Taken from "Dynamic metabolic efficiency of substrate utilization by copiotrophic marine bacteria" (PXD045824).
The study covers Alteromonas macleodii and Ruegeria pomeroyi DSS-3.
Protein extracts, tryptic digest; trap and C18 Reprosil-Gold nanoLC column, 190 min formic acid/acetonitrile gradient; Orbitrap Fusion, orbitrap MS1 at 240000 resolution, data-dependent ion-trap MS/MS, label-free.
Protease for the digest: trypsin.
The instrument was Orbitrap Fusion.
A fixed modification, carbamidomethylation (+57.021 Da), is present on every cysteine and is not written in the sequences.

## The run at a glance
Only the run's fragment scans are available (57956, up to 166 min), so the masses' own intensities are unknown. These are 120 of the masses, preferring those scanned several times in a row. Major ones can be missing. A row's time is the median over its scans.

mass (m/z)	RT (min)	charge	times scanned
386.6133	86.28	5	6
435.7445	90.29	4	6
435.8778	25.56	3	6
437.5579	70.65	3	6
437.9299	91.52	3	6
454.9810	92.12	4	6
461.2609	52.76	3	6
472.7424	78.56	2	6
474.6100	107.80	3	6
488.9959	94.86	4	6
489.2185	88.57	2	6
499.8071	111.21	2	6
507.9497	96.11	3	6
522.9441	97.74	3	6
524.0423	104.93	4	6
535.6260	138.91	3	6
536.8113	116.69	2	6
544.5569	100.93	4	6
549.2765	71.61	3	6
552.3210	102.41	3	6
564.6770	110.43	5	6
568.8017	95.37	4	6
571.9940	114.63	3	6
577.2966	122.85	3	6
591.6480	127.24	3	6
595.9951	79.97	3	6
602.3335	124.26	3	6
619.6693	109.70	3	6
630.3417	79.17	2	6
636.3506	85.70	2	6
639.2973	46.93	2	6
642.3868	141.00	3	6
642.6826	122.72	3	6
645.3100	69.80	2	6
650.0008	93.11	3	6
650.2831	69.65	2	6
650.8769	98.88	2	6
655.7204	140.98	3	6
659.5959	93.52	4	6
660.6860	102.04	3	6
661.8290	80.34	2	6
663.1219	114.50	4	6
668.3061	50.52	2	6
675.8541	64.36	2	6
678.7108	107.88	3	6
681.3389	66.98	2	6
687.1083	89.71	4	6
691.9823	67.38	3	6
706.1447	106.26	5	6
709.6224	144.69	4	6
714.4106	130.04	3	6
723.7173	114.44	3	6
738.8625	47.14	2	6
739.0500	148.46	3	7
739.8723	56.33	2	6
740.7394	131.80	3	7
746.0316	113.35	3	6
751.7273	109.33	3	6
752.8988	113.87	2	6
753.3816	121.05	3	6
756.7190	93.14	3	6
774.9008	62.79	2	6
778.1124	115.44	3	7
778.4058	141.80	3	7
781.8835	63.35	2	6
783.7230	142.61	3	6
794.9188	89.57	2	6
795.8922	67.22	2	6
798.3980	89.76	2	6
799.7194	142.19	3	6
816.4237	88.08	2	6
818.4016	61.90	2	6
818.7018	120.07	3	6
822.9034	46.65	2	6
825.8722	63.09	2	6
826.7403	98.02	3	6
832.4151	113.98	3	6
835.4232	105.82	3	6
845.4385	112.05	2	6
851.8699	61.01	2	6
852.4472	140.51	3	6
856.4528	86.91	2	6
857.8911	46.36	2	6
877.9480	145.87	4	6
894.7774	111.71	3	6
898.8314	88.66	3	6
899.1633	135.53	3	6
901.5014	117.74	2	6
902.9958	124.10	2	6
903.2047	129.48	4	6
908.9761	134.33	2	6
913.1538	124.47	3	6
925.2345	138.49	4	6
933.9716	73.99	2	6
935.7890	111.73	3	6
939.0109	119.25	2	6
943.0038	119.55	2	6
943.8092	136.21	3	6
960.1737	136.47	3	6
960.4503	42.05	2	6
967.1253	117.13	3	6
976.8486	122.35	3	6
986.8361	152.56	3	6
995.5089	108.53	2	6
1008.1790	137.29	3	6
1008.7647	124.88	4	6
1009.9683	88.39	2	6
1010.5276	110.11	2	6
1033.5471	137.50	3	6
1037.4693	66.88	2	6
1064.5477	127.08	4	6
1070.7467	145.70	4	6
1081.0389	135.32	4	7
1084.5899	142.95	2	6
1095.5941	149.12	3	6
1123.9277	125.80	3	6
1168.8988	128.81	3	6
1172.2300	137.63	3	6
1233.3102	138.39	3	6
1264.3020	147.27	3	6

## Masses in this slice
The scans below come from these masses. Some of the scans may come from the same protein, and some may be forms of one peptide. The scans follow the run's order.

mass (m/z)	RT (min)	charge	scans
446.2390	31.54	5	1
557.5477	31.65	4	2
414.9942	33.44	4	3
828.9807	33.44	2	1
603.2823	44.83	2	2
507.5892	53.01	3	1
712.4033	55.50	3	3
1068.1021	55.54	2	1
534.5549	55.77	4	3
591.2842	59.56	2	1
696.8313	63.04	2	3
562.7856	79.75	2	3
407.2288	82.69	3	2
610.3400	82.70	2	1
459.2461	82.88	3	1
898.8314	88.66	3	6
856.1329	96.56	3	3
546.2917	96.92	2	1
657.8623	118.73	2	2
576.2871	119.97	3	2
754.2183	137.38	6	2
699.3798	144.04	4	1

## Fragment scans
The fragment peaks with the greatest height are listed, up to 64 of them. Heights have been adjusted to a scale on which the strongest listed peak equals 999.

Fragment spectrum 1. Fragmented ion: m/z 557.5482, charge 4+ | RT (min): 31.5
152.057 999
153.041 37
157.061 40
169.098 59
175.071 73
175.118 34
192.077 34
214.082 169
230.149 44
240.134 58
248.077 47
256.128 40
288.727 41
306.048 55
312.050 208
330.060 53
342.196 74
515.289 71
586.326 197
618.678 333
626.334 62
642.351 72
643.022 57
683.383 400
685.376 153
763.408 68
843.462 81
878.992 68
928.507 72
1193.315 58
Peptide matches:
1) SSGAAPASTKAETKEKPAAATPR [strong]
Fragment annotation:
- y7, 683.383
- y18^3+, 618.678
- y6, 586.326
- b3-H2O, 214.082
- y13^2+, 685.376
- y16^2+, 843.462
- y7^2+, 342.196
- b2, 175.071
- y19^3+, 642.351
- y5, 515.289
- y17^2+, 878.992
- internal AP, 169.098
- internal AAP, 240.134
- internal TK, 230.149
- b2-H2O, 157.061
- internal PAS, 256.128
- y1, 175.118

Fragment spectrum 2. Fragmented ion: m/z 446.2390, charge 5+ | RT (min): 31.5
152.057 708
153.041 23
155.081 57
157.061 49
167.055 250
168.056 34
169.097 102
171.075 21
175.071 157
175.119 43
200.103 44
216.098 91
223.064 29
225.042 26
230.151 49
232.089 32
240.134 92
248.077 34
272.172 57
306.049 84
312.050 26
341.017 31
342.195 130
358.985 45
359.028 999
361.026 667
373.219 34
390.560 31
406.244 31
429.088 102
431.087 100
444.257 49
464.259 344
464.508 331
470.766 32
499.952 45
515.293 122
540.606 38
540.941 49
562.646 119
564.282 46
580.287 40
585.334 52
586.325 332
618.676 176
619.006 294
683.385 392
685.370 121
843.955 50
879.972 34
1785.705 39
Same neutral mass as scan 1, at another charge and at about the same time. The peaks in common include that scan's b2, y1, y5, y6, y7, y7^2+, y13^2+ and y18^3+.
Peptide matches:
1) SSGAAPASTKAETKEKPAAATPR [very strong]
Fragment annotation:
- y7, 683.385
- y6, 586.325
- y18^3+ isotope, 619.006
- y18^3+, 618.676
- b2, 175.071
- y7^2+, 342.195
- y5, 515.293
- y13^2+, 685.370
- y16^3+, 562.646
- internal AAP, 240.134
- internal SGA, 216.098
- y2, 272.172
- y11^2+, 585.334
- b2-H2O, 157.061
- y4, 444.257
- y14^3+, 499.952
- internal GAA, 200.103
- y1, 175.119
- b13^2+, 580.287
- y3, 373.219
- b3, 232.089
- y9^2+, 470.766
- y11^3+, 390.560
- y8^2+, 406.244

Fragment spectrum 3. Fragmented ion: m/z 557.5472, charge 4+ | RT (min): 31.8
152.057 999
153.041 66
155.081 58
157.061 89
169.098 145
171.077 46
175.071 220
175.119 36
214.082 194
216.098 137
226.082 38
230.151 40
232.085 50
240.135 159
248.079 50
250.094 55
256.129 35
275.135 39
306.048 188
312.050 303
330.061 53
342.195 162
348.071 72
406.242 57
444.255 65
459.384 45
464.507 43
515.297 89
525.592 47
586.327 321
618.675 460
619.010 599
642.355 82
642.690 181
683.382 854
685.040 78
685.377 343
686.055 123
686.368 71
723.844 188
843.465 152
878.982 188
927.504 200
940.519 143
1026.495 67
The same neutral mass as scan 2, in a different charge state and at about the same time. Shared peaks include that scan's y4, y5, y6, y7, y7^2+, y8^2+, y13^2+ and y18^3+.
Peptide matches:
1) SSGAAPASTKAETKEKPAAATPR [very strong]
Fragment annotation:
- y7, 683.382
- y18^3+ isotope, 619.010
- y18^3+, 618.675
- y13^2+, 685.377
- y6, 586.327
- b2, 175.071
- y18^2+, 927.504
- b3-H2O, 214.082
- y17^2+, 878.982
- y19^3+ isotope, 642.690
- y7^2+, 342.195
- internal AAP, 240.135
- y16^2+, 843.465
- internal AP, 169.098
- y9, 940.519
- internal SGA, 216.098
- b2-H2O, 157.061
- y5, 515.297
- y19^3+, 642.355
- y21^3+, 685.040
- y4, 444.255
- y8^2+, 406.242
- internal TK, 230.151
- y1, 175.119
- internal PAS, 256.129

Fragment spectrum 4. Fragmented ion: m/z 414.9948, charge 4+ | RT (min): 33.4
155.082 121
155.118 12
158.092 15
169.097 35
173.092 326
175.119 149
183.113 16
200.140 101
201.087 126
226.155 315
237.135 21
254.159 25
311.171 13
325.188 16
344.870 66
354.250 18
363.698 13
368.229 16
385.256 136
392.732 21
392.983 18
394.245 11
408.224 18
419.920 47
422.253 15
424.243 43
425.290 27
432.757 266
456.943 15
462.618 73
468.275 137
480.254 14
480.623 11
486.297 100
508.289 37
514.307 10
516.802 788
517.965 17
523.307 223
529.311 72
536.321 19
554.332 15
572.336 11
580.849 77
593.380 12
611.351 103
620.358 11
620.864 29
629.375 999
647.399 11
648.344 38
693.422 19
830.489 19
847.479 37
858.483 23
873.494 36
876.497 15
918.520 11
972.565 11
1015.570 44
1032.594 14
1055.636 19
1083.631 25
Peptide matches:
1) AEAKPKPAPRPEPLR [very strong]
Fragment annotation:
- y11^2+, 629.375
- y9^2+, 516.802
- a2, 173.092
- internal KP, 226.155
- y7^2+, 432.757
- y1, 175.119
- y8^2+, 468.275
- y3, 385.256
- b2, 201.087
- y5, 611.351
- internal AK, 200.140
- y13^3+, 486.297
- y10^2+, 580.849
- y12^3+, 462.618
- y14^3+, 529.311
- y9^3+, 344.870
- y11^3+, 419.920
- y9-NH3, 1015.570
- y7-NH3^2+, 424.243
- internal PAPRPE, 648.344
- y7-NH3, 847.479
- y9-NH3^2+, 508.289
- internal PA, 169.097
- y11-NH3^2+, 620.864
- internal AKPK, 425.290
- internal PR, 254.159
- y12^2+, 693.422
- internal KPK, 354.250
- y3-NH3, 368.229
- y1-NH3, 158.092
- internal PAPR, 422.253
- internal PRPE, 480.254
- y9, 1032.594
- y8-NH3, 918.520
- internal PKPA, 394.245
- b11^2+, 572.336
- internal PKPAPR, 647.399

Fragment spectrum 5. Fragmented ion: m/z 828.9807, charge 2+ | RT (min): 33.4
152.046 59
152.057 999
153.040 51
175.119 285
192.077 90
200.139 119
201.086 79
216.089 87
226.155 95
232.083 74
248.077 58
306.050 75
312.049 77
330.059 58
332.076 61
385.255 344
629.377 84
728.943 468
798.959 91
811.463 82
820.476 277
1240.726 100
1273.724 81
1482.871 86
Same neutral mass as scan 4, in a different charge state and at about the same time. The peaks in common include scan 4's b2, y1, y3 and y11^2+.
Peptide matches:
1) AEAKPKPAPRPEPLR [strong]
Fragment annotation:
- y13^2+, 728.943
- y3, 385.255
- y1, 175.119
- precursor-NH3^2+, 820.476
- internal AK, 200.139
- y11-NH3, 1240.726
- internal KP, 226.155
- b14, 1482.871
- y11^2+, 629.377
- b2, 201.086

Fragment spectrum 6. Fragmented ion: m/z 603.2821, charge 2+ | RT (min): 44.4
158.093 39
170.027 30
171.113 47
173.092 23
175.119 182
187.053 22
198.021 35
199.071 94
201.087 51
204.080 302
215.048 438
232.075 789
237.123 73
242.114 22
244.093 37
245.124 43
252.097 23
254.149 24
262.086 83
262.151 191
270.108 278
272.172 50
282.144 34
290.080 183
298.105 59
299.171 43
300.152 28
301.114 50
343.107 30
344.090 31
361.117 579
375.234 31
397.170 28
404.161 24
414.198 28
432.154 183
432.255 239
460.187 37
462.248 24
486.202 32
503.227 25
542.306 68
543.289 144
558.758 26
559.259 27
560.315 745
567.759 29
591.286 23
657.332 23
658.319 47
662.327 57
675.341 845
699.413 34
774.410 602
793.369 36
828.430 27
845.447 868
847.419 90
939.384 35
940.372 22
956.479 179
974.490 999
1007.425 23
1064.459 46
Peptide matches:
1) ACEAVDQGLSR [very strong]
Fragment annotation:
- y9, 974.490
- y8, 845.447
- y6, 675.341
- b2, 232.075
- y5, 560.315
- y7, 774.410
- b3, 361.117
- a2, 204.080
- y4, 432.255
- y2, 262.151
- internal CE, 290.080
- b4, 432.154
- y1, 175.119
- y9-H2O, 956.479
- y5-NH3, 543.289
- internal CE-CO, 262.086
- y5-H2O, 542.306
- internal EA, 201.087
- internal DQG, 301.114
- internal AV, 171.113
- y6-NH3, 658.319
- y2-NH3, 245.124
- internal QGL, 299.171
- y1-NH3, 158.093
- internal CEAV, 460.187
- internal DQ, 244.093
- internal EAV-H2O, 282.144
- y3, 375.234
- b3-H2O, 343.107
- y10^2+, 567.759
- internal EAV, 300.152
- internal AVDQ, 414.198
- y10-H2O^2+ isotope, 559.259
- y10-H2O^2+, 558.758
- a4, 404.161
- y6-H2O, 657.332
- internal EA-CO, 173.092
Likely also present: AAGCGQAEWTR (2+), giving y3 462.248, y4 591.286, y5 662.327, y9 1064.459

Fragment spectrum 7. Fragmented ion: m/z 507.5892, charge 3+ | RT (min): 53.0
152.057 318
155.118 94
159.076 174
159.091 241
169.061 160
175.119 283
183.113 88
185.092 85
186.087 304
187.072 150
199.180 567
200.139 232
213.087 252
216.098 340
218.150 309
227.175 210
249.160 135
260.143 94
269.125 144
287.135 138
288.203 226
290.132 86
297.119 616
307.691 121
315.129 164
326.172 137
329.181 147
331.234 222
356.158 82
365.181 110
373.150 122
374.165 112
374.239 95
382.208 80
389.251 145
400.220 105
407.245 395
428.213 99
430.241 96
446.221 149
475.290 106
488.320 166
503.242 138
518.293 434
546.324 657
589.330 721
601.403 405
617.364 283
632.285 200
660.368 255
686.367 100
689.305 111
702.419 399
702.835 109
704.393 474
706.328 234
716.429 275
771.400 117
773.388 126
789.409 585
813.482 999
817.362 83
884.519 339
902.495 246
Peptide matches:
1) KMWGEGQSASQIAK [very strong]
Fragment annotation:
- y5, 546.324
- internal EGQ-H2O, 297.119
- y7, 704.393
- y2, 218.150
- y6, 617.364
- immonium W, 159.091
- y3, 331.234
- b5, 632.285
- internal EGQ, 315.129
- b3, 446.221
- internal SQI, 329.181
- internal QSA-H2O, 269.125
- internal QSA, 287.135
- b4, 503.242
- internal WGE, 373.150
- internal QSAS, 374.165
- b6, 689.305
- internal ASQI, 400.220
- b3-H2O, 428.213
- b2, 260.143
- b7, 817.362
Likely also present: KAPDLVLTR (2+), giving y1 175.119, b2 200.139, y3 389.251, y4 488.320, y5 601.403, y6 716.429, y7 813.482, y8 884.519

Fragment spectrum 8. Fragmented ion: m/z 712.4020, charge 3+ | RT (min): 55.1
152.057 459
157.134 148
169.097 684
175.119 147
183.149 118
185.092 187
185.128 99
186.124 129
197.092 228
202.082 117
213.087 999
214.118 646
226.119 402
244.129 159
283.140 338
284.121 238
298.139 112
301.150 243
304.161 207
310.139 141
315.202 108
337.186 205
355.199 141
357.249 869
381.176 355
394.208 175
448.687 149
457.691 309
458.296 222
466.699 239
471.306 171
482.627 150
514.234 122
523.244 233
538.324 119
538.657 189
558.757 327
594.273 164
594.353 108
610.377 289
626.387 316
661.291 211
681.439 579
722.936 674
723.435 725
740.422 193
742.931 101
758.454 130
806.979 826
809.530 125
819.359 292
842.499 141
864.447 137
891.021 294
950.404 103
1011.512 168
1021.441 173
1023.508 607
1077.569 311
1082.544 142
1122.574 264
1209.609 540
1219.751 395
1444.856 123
Peptide matches:
1) AAPDPAPAPQPAEIKPIPARK [strong]
Fragment annotation:
- y15^2+, 806.979
- y13^2+ isotope, 723.435
- y13^2+, 722.936
- y6, 681.439
- y11, 1219.751
- internal APDP, 381.176
- y17^2+, 891.021
- y11^2+, 610.377
- internal APD, 284.121
- b6, 523.244
- internal PAPA, 337.186
- internal PAPQ, 394.208
- y4, 471.306
- internal PDP, 310.139
- y16^2+, 842.499
- y14^2+, 758.454
- y7, 809.530
- y13, 1444.856
- internal PAE, 298.139
Likely also present: DRDYHGSTLAAMSAGGQDER (3+), giving y1 175.119, y2 304.161, y6 661.291, y8 819.359, y9 950.404, y10 1021.441

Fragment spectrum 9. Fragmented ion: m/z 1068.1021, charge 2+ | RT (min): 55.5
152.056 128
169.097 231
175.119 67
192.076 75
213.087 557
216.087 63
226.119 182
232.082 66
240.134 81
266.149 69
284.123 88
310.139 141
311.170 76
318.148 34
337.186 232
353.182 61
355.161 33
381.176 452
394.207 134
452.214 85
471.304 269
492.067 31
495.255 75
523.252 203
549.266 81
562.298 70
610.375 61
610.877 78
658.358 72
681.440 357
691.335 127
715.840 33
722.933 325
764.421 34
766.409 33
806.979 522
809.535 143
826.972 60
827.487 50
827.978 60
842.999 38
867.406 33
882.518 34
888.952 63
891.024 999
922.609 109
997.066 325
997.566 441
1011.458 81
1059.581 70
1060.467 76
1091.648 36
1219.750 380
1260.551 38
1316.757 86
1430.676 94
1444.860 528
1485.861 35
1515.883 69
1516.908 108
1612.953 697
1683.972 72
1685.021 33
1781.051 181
Same neutral mass as scan 8, in a different charge state and at about the same time. The peaks in common include scan 8's y6, y7, y11, y11^2+, y13, y13^2+, y15^2+ and y17^2+.
Peptide matches:
1) AAPDPAPAPQPAEIKPIPARK [very strong]
Fragment annotation:
- y17^2+, 891.024
- y15, 1612.953
- internal PD, 213.087
- y13, 1444.860
- y15^2+, 806.979
- internal APDP, 381.176
- y19^2+ isotope, 997.566
- y11, 1219.750
- y6, 681.440
- y19^2+, 997.066
- y13^2+, 722.933
- y4, 471.304
- internal PAPA, 337.186
- internal AP, 169.097
- b6, 523.252
- internal PQ, 226.119
- y17, 1781.051
- y7, 809.535
- internal PDP, 310.139
- internal PAPQ, 394.207
- b8, 691.335
- y8, 922.609
- internal APD, 284.123
- b5, 452.214
- b3, 240.134
- internal PDPAPA, 549.266
- y11^2+ isotope, 610.877
- a6, 495.255
- y16, 1683.972
- internal PAPAPQ, 562.298
- precursor-NH3^2+, 1059.581
- internal PAP, 266.149
- y14, 1515.883
- y11^2+, 610.375
- y17-NH3^2+, 882.518
- b4, 355.161

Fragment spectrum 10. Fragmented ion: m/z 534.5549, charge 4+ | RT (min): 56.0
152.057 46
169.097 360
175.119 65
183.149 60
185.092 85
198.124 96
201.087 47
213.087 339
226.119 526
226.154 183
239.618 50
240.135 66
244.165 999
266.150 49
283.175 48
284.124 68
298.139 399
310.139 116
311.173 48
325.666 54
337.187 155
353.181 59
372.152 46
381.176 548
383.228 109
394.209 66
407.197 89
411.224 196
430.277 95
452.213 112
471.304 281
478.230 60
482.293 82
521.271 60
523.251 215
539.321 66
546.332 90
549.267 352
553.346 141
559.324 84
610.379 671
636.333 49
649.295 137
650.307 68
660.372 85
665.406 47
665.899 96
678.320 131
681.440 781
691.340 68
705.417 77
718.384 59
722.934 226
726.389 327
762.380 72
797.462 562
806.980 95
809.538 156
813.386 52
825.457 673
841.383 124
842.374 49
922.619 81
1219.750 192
Same neutral mass as scan 9, at another charge and at about the same time. Recurring here: scan 9's y4, y6, y7, y8, y11, y11^2+, y13^2+ and y15^2+.
Peptide matches:
1) AAPDPAPAPQPAEIKPIPARK [strong]
Fragment annotation:
- y6, 681.440
- y11^2+, 610.379
- internal APDP, 381.176
- internal PAE, 298.139
- internal PDPAPA, 549.267
- y4, 471.304
- y13^2+, 722.934
- b6, 523.251
- internal PAEI, 411.224
- y11, 1219.750
- y7, 809.538
- internal PAPA, 337.187
- internal PDP, 310.139
- b5, 452.213
- y12-NH3^2+, 665.899
- y15^2+, 806.980
- y13^3+, 482.293
- y8, 922.619
- internal APD, 284.124
- b8, 691.340
- b3, 240.135
- internal PAEIK, 539.321
- internal PAPQ, 394.209
- internal PDPAP, 478.230
- internal PAP, 266.150
- internal PQPAEI, 636.333
- y12-H2O^2+, 665.406

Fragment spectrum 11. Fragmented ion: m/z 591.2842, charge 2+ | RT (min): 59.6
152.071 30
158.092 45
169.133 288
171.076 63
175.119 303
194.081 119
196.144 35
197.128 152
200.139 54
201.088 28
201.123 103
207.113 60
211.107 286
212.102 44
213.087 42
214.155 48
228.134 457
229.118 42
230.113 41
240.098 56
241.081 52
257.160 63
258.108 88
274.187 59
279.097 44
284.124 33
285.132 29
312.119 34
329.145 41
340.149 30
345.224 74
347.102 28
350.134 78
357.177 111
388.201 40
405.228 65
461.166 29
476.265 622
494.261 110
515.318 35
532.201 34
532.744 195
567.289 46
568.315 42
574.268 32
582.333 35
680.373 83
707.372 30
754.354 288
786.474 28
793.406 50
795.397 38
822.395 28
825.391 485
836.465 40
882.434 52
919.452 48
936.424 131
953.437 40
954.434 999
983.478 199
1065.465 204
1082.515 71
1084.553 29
Peptide matches:
1) VQEAYDAMVR [very strong]
Fragment annotation:
- y8, 954.434
- y4, 476.265
- y7, 825.391
- b2, 228.134
- y1, 175.119
- y6, 754.354
- b2-NH3, 211.107
- y9-NH3, 1065.465
- y9-H2O^2+, 532.744
- y8-H2O, 936.424
- b3, 357.177
- internal QE, 258.108
- internal AYD, 350.134
- y3, 405.228
- y2-NH3, 257.160
- y2, 274.187
- internal QE-H2O, 240.098
- a2, 200.139
- y1-NH3, 158.092
- internal YD, 279.097
- internal QE-CO, 230.113
- internal QEA, 329.145
- y3-NH3, 388.201
- y5-NH3, 574.268
- b3-NH3, 340.149
- internal EA, 201.088

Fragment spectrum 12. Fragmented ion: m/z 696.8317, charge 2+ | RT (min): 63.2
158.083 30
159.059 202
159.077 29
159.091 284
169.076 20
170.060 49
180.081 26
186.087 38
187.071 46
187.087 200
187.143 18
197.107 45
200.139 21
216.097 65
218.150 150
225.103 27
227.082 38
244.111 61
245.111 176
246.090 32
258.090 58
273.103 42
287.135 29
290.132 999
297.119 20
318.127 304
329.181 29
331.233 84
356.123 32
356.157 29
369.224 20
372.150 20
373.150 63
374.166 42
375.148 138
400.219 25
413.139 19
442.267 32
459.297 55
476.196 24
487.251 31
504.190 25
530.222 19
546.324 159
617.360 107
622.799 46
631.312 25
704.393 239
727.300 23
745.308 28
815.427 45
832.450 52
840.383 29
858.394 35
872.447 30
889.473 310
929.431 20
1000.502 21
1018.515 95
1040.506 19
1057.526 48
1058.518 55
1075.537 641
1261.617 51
Relative to scan 7, this peptide measures about 128.10 Da lighter. Shared peaks include that scan's y2, y3, y5, y6 and y7. Shifted by that mass: that scan's b3 to 318.127 (b2 here), b4 to 375.148 (b3 here), b5 to 504.190 (b4 here).
Peptide matches:
1) MWGEGQSASQIAK [very strong]
Fragment annotation:
- a2, 290.132
- y11, 1075.537
- y9, 889.473
- b2, 318.127
- immonium W, 159.091
- y7, 704.393
- y5, 546.324
- y2, 218.150
- b3, 375.148
- y6, 617.360
- y10, 1018.515
- y3, 331.233
- internal QS, 216.097
- internal WGE, 373.150
- y11-NH3, 1058.518
- y4, 459.297
- y8, 832.450
- y12, 1261.617
- y11-H2O, 1057.526
- y12-NH3^2+, 622.799
- internal GE, 187.071
- y8-NH3, 815.427
- internal QSAS, 374.166
- internal GQ, 186.087
- y4-NH3, 442.267
- y9-NH3, 872.447
- internal SA, 159.077
- internal SQI, 329.181
- internal QSA, 287.135
- b4, 504.190
- y12^2+, 631.312
- internal ASQI, 400.219
- a4, 476.196
- y2-H2O, 200.139
- y10-H2O, 1000.502
- internal GEGQ, 372.150

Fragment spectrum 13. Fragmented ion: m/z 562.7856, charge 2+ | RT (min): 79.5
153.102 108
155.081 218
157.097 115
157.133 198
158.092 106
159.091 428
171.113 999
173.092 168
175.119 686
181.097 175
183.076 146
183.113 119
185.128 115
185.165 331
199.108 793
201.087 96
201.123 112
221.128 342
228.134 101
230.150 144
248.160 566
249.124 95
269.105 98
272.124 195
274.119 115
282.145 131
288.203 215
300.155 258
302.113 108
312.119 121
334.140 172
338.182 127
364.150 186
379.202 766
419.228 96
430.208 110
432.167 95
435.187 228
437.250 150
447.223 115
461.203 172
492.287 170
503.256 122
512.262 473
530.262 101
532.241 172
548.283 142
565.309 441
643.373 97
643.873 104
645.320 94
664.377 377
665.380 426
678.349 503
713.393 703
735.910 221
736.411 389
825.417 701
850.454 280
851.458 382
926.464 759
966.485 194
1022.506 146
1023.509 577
Peptide matches:
1) TPTFDAIMTK [very strong]
Fragment annotation:
- a2, 171.113
- b2, 199.108
- y3, 379.202
- y8, 926.464
- y7, 825.417
- y9, 1023.509
- y2, 248.160
- y6, 678.349
- y9^2+, 512.262
- internal TF-CO, 221.128
- b3, 300.155
- internal TFDA, 435.187
- internal AI-CO, 157.133
- internal TFD, 364.150
- b2-H2O, 181.097
- internal FDA, 334.140
- internal PTFDA, 532.241
- internal PTFD, 461.203
- y4, 492.287
- y2-H2O, 230.150
- b3-H2O, 282.145
- y9-H2O^2+, 503.256
- internal AI, 185.128
- b4, 447.223
- a4, 419.228
- internal TF, 249.124
- internal PTFDAI, 645.320
Likely also present: VGDWVQVYR (2+), giving b2 157.097, y1 175.119, b3 272.124, y2 338.182, y3 437.250, y4 565.309, y5 664.377, y6 850.454, y8 1022.506

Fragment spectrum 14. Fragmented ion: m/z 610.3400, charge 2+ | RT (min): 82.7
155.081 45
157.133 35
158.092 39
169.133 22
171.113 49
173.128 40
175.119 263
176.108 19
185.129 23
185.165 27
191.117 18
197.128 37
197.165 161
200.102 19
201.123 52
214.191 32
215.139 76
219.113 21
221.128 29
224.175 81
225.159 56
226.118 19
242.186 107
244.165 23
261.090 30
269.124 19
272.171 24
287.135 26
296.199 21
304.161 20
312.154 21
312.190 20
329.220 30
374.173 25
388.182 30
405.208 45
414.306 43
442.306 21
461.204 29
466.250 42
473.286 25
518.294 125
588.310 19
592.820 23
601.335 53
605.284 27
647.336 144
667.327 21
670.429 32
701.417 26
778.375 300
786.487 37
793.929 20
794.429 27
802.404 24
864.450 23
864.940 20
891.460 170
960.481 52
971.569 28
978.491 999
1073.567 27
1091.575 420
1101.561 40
Peptide matches:
1) KLSLMELTER [very strong]
Fragment annotation:
- y8, 978.491
- y9, 1091.575
- y6, 778.375
- y1, 175.119
- y7, 891.460
- y5, 647.336
- y4, 518.294
- b2, 242.186
- b2-H2O, 224.175
- internal LT, 215.139
- b2-NH3, 225.159
- precursor-H2O^2+, 601.335
- internal LS, 201.123
- y8-H2O, 960.481
- y3, 405.208
- a4, 414.306
- internal LS-CO, 173.128
- y1-NH3, 158.092
- internal LT-H2O, 197.128
- a2, 214.191
- b3, 329.220
- y3-NH3, 388.182
- internal ME, 261.090
- internal SLME, 461.204
- y9-H2O, 1073.567
- y2-NH3, 287.135
- internal LME, 374.173
- b4, 442.306
- y2, 304.161
- b3-NH3, 312.190

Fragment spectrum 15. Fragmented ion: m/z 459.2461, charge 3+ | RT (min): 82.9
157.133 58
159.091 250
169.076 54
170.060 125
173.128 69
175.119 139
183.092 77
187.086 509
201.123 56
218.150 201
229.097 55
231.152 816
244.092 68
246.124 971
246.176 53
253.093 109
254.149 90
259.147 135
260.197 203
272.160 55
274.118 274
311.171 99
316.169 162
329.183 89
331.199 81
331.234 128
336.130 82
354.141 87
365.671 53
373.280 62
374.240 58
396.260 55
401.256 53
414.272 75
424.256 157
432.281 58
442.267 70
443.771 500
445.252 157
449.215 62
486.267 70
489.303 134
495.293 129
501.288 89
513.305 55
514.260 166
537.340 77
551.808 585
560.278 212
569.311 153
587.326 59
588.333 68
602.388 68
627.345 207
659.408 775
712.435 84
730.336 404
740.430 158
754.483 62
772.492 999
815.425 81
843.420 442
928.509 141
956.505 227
Peptide matches:
1) SWTDERVELLK [very strong]
Fragment annotation:
- a2, 246.124
- y9^2+, 551.808
- y7^2+, 443.771
- b2, 274.118
- immonium W, 159.091
- y2, 260.197
- internal ERVE, 514.260
- y8^2+, 501.288
- y3, 373.280

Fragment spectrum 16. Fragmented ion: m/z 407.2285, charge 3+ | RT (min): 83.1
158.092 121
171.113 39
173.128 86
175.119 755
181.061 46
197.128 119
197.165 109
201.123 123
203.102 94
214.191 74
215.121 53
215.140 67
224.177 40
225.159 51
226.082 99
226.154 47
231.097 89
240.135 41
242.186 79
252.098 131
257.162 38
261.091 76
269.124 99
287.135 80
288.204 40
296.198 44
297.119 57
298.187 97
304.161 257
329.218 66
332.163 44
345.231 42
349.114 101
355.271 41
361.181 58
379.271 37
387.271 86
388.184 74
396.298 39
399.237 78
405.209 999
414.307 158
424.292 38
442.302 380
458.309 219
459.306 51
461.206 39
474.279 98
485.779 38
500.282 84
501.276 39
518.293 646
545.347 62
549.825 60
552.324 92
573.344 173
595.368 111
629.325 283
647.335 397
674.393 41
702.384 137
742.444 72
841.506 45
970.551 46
The same neutral mass as scan 14, in a different charge state and at about the same time. The peaks in common include that scan's b2, b3, b4, y1, y2, y3, y4 and y5.
Peptide matches:
1) KLSLMELTER [very strong]
Fragment annotation:
- y3, 405.209
- y1, 175.119
- y4, 518.293
- y5, 647.335
- b4, 442.302
- y5-H2O, 629.325
- y2, 304.161
- b5, 573.344
- a4, 414.307
- b6, 702.384
- internal LS, 201.123
- y1-NH3, 158.092
- internal LT-H2O, 197.128
- internal TE-CO, 203.102
- internal TE, 231.097
- internal LS-CO, 173.128
- y4-H2O, 500.282
- y2-NH3, 287.135
- b2, 242.186
- b7-H2O^2+, 399.237
- internal ME, 261.091
- y3-NH3, 388.184
- a2, 214.191
- internal LT, 215.140
- b3, 329.218
- a5, 545.347
- b2-NH3, 225.159
- internal SLM, 332.163
- a6, 674.393
- b2-H2O, 224.177
- internal SLME, 461.206
- b4-H2O, 424.292

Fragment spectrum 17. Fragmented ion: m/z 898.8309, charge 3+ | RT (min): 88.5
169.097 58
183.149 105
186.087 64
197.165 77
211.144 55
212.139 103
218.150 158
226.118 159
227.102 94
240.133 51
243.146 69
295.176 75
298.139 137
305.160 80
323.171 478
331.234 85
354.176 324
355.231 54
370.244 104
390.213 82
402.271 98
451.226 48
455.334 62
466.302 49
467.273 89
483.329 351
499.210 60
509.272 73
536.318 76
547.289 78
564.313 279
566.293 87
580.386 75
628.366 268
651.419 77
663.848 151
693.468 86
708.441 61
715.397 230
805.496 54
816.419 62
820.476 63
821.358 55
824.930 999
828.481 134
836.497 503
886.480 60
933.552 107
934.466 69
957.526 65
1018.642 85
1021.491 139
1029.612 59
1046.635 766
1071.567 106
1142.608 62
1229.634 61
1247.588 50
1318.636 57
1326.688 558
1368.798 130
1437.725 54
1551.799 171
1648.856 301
Peptide matches:
1) KQIIPAGQPLPPQPSANEISPEALAK [very strong]
Fragment annotation:
- y16^2+, 824.930
- b10, 1046.635
- y13, 1326.688
- b8, 836.497
- internal PPQ, 323.171
- b4, 483.329
- internal PAGQ, 354.176
- y16, 1648.856
- internal PAGQPL, 564.313
- y6, 628.366
- y7, 715.397
- y15, 1551.799
- internal QP, 226.118
- y2, 218.150
- y13^2+, 663.848
- internal PEA, 298.139
- y8, 828.481
- b13, 1368.798
- b9, 933.552
- y10, 1071.567
- internal IP-CO, 183.149
- b3, 370.244
- y4, 402.271
- internal PE, 227.102
- a10, 1018.642
- y3, 331.234
- b6, 651.419
- b5, 580.386
- y9, 957.526
- internal GQ, 186.087
- a4, 455.334
- y11, 1142.608
- y16-NH3^2+, 816.419
- y12, 1229.634
- b7, 708.441
- b10-NH3, 1029.612
- internal PA, 169.097
- internal IP, 211.144
- y14-NH3, 1437.725
- internal QII, 355.231
- b2-NH3, 240.133
- b4-NH3, 466.302
- internal PAGQP, 451.226

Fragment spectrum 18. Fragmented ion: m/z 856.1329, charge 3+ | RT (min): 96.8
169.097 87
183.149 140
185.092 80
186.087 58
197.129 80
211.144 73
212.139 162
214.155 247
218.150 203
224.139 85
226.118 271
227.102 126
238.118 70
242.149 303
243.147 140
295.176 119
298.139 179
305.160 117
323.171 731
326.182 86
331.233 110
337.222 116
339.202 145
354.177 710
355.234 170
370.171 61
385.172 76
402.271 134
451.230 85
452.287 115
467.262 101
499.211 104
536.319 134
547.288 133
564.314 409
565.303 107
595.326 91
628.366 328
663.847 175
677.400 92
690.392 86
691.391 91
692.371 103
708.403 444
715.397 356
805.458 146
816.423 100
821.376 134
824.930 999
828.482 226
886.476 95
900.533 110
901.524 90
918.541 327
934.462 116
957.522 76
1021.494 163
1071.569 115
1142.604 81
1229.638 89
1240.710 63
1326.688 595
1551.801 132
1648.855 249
Relative to scan 17, this peptide measures about 128.09 Da lighter. The peaks in common include scan 17's y10, y11, y12, y13, y13^2+, y15, y16 and y16^2+. Moved by the same mass: that scan's b3 to 242.149 (b2 here), b4 to 355.234 (b3 here), b5 to 452.287 (b4 here), b8 to 708.403 (b7 here), b9 to 805.458 (b8 here).
Peptide matches:
1) QIIPAGQPLPPQPSANEISPEALAK [very strong]
Fragment annotation:
- y16^2+, 824.930
- internal PPQ, 323.171
- internal PAGQ, 354.177
- y13, 1326.688
- b7, 708.403
- internal PAGQPL, 564.314
- y7, 715.397
- y6, 628.366
- b9, 918.541
- b2, 242.149
- internal QP, 226.118
- y16, 1648.855
- a2, 214.155
- y8, 828.482
- y2, 218.150
- internal PEA, 298.139
- y13^2+, 663.847
- b3, 355.234
- b8, 805.458
- internal QPL, 339.202
- internal IP-CO, 183.149
- y4, 402.271
- y15, 1551.801
- internal PE, 227.102
- b3-H2O, 337.222
- y10, 1071.569
- b4, 452.287
- y3, 331.233
- b9-H2O, 900.533
- internal PSANE, 499.211
- y16-NH3^2+, 816.423
- y12, 1229.638
- internal PA, 169.097
- b7-H2O, 690.392
- internal PAGQP, 451.230
- b2-H2O, 224.139
- y11, 1142.604
- internal PS, 185.092
- internal SPEA, 385.172
- y9, 957.522
- internal IP, 211.144
- b12, 1240.710
- internal PSAN, 370.171
- internal GQ, 186.087

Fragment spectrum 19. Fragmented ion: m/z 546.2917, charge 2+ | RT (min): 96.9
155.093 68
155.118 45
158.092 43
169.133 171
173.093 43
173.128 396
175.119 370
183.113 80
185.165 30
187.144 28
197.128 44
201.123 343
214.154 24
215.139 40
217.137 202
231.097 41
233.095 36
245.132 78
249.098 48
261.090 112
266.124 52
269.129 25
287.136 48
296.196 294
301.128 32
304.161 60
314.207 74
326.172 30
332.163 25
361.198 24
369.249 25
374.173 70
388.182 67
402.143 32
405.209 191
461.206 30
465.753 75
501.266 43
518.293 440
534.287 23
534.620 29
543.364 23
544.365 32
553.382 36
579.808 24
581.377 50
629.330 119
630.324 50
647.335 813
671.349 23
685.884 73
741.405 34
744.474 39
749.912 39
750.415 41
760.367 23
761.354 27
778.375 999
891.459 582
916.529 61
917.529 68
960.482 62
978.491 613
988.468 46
Relative to scan 16, the neutral mass is about 128.09 Da lighter. Recurring here: scan 16's y1, y2, y3, y4 and y5. Shifted by that mass: scan 16's b3 to 201.123 (b2 here), b4 to 314.207 (b3 here).
Peptide matches:
1) LSLMELTER [very strong]
Fragment annotation:
- y6, 778.375
- y5, 647.335
- y8, 978.491
- y7, 891.459
- y4, 518.293
- a2, 173.128
- y1, 175.119
- b2, 201.123
- b3-H2O, 296.196
- internal LM-CO, 217.137
- y3, 405.209
- y5-H2O, 629.330
- internal ME, 261.090
- b2-H2O, 183.113
- internal LM, 245.132
- b3, 314.207
- internal LME, 374.173
- y3-NH3, 388.182
- y8-H2O, 960.482
- y2, 304.161
- y2-NH3, 287.136
- internal LT-H2O, 197.128
- y1-NH3, 158.092
- y4-NH3, 501.266
- internal TE, 231.097
- internal LT, 215.139
- internal ME-CO, 233.095
- internal SLME, 461.206
- internal LT-CO, 187.144
- y6-NH3, 761.354
- internal SLM, 332.163
- y6-H2O, 760.367

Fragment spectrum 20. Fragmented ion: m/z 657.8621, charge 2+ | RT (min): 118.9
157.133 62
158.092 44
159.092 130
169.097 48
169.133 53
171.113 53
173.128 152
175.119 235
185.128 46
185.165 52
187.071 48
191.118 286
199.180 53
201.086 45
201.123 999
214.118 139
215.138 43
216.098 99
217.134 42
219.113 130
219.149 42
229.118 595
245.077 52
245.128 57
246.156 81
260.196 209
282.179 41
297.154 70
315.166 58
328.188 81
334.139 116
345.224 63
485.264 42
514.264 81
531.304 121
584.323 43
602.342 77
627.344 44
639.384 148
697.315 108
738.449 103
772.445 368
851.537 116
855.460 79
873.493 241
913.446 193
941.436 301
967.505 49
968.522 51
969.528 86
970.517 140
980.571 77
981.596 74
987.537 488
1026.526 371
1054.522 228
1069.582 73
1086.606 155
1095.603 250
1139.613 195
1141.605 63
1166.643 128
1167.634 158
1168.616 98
Peptide matches:
1) DIVNTLGAWVAR [very strong]
Fragment annotation:
- a2, 201.123
- b2, 229.118
- y9, 987.537
- y7, 772.445
- y8, 873.493
- y1, 175.119
- y10, 1086.606
- internal VN, 214.118
- immonium W, 159.092
- y4, 531.304
- internal NT, 216.098
- y9-H2O, 969.528
- y2, 246.156
- b3, 328.188
- y5, 602.342
- internal VNT-H2O, 297.154
- y3, 345.224
- internal VNT, 315.166
- internal LG, 171.113
- y1-NH3, 158.092
- internal TL, 215.138
- y9-H2O^2+, 485.264

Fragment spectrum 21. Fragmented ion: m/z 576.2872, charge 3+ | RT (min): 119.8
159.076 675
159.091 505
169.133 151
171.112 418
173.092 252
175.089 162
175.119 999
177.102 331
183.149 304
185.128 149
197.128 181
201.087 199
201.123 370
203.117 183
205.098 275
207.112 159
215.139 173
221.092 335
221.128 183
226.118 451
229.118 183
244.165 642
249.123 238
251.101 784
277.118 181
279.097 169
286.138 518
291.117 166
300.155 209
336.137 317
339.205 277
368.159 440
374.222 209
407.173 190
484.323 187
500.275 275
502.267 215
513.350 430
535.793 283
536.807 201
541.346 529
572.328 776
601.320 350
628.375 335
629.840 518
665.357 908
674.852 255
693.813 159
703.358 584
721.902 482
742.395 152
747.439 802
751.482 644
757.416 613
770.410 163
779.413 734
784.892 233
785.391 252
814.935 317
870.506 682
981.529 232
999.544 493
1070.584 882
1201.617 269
Peptide matches:
1) SAYGFMAELEDRLPK [very strong]
Fragment annotation:
- y9, 1070.584
- y7, 870.506
- b2, 159.076
- y2, 244.165
- y6, 757.416
- y12^2+, 703.358
- y8, 999.544
- internal YGF, 368.159
- y4, 513.350
- y10^2+, 601.320
- y5, 628.375
- internal GFM, 336.137
- y9^2+, 535.793
- y8^2+, 500.275
- y10, 1201.617
- y11^2+, 674.852
- y13^2+ isotope, 785.391
- y13^2+, 784.892
- y8-H2O, 981.529
- internal GFMA, 407.173

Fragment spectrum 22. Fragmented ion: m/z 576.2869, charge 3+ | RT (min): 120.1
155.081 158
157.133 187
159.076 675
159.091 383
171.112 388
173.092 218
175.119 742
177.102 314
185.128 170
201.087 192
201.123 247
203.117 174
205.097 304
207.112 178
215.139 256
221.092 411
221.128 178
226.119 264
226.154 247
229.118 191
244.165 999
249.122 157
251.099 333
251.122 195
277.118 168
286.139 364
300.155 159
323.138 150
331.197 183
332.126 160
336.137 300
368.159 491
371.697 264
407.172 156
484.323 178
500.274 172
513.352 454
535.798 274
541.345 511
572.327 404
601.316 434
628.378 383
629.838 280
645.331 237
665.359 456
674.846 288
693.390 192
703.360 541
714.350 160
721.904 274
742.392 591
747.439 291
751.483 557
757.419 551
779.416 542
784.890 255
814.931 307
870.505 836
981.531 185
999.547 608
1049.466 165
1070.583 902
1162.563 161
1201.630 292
The same precursor as scan 21 and at about the same time. The peaks in common include that scan's y8^2+, y9, y9^2+, y10, y10^2+, y11^2+, y12^2+ and y13^2+.
Peptide matches:
1) SAYGFMAELEDRLPK [very strong]
Fragment annotation:
- y2, 244.165
- y9, 1070.583
- y7, 870.505
- b2, 159.076
- y8, 999.547
- y6, 757.419
- y12^2+, 703.360
- internal YGF, 368.159
- y4, 513.352
- y10^2+, 601.316
- y5, 628.378
- internal GFM, 336.137
- y10, 1201.630
- y11^2+, 674.846
- y9^2+, 535.798
- y13^2+, 784.890
- y2-H2O, 226.154
- y8-H2O, 981.531
- y8^2+, 500.274
- internal MAE, 332.126
- internal GFMA, 407.172

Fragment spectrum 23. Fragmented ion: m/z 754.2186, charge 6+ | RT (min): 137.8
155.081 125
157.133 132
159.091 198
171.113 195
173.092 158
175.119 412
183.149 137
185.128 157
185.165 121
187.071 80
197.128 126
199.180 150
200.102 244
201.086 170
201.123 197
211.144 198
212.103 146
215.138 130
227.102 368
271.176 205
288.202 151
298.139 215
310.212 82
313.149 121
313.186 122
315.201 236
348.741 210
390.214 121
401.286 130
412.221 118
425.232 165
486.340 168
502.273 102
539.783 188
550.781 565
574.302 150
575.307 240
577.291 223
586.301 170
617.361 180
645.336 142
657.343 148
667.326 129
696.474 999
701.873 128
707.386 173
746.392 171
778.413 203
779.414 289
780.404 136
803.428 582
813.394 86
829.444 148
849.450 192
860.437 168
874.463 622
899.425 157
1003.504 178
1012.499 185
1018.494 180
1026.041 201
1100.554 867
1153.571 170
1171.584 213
Peptide matches: no peptide assigned

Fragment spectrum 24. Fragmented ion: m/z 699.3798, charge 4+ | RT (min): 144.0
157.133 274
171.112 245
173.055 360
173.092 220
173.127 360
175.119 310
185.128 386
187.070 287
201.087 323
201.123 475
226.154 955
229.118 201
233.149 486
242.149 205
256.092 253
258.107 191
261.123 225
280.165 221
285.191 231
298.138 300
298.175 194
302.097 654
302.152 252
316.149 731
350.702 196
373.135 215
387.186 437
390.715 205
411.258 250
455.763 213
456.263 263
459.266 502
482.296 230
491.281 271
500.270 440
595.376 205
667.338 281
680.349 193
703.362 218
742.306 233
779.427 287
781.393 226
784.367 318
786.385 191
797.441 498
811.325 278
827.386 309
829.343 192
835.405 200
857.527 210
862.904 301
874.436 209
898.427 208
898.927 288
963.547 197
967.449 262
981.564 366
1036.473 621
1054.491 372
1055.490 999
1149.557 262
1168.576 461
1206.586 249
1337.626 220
Peptide matches:
1) LSDLAPTVLALMGLPKPPEMTGESLIT [weak]
Fragment annotation:
- b3, 316.149
- b8, 797.441
- y2, 233.149
- b2, 201.123
- b5, 500.270
- internal SDLA, 387.186
- b10, 981.564
- a2, 173.127
- b3-H2O, 298.138
- b8-H2O, 779.427
- internal LMG, 302.152
- internal PTVL, 411.258
- internal PTVLA, 482.296
- internal PTV-H2O, 280.165
- internal PTVLAL, 595.376
- b10-H2O, 963.547
- internal PTV, 298.175
Likely also present: DGEAASFGGHIGYNFDLGNR (3+), giving b2 173.055, y1 175.119, b3 302.097, b4 373.135, y4 459.266, y7 835.405, y9 1055.490, y10 1168.576

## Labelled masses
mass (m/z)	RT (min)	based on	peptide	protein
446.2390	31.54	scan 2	SSGAAPASTKAETKEKPAAATPR	GcrA cell cycle regulator (Q5LUU6)
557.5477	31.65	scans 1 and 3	SSGAAPASTKAETKEKPAAATPR	GcrA cell cycle regulator (Q5LUU6)
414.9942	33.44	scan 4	AEAKPKPAPRPEPLR	GcrA cell cycle regulator (Q5LUU6)
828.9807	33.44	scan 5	AEAKPKPAPRPEPLR	GcrA cell cycle regulator (Q5LUU6)
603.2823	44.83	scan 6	ACEAVDQGLSR	gpmI
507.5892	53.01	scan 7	KMWGEGQSASQIAK	GcrA cell cycle regulator (Q5LUU6)
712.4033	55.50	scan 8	AAPDPAPAPQPAEIKPIPARK	GcrA cell cycle regulator (Q5LUU6)
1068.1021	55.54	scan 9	AAPDPAPAPQPAEIKPIPARK	GcrA cell cycle regulator (Q5LUU6)
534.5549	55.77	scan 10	AAPDPAPAPQPAEIKPIPARK	GcrA cell cycle regulator (Q5LUU6)
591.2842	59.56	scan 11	VQEAYDAMVR	gpmI
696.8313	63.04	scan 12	MWGEGQSASQIAK	GcrA cell cycle regulator (Q5LUU6)
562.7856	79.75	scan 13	TPTFDAIMTK	gpmI
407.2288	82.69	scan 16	KLSLMELTER	GcrA cell cycle regulator (Q5LUU6)
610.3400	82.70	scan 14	KLSLMELTER	GcrA cell cycle regulator (Q5LUU6)
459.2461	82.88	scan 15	SWTDERVELLK	GcrA cell cycle regulator (Q5LUU6)
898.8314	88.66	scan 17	KQIIPAGQPLPPQPSANEISPEALAK	GcrA cell cycle regulator (Q5LUU6)
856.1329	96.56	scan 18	QIIPAGQPLPPQPSANEISPEALAK	GcrA cell cycle regulator (Q5LUU6)
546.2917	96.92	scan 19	LSLMELTER	GcrA cell cycle regulator (Q5LUU6)
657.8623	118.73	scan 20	DIVNTLGAWVAR	gpmI
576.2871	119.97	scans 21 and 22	SAYGFMAELEDRLPK	gpmI
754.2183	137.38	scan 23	unknown	-
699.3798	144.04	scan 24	LSDLAPTVLALMGLPKPPEMTGESLIT (uncertain)	gpmI, if the peptide is right

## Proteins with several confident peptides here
- Scans 1, 2, 3, 4, 5, 7, 8, 9, 10, 12, 14, 15, 16, 17, 18 and 19: 10 peptides of GcrA cell cycle regulator (SPO0956, Q5LUU6). These scans cover residues 2-26, 49-132 and 142-151 of its 198 residues.
- Scans 6, 11, 13, 20, 21 and 22: 5 peptides of 2,3-bisphosphoglycerate-independent phosphoglycerate mutase (gpmI, Q5LLW1). These scans cover residues 31-40, 159-173, 196-205, 306-317 and 410-420 of its 505 residues. Scan 24 may belong here too.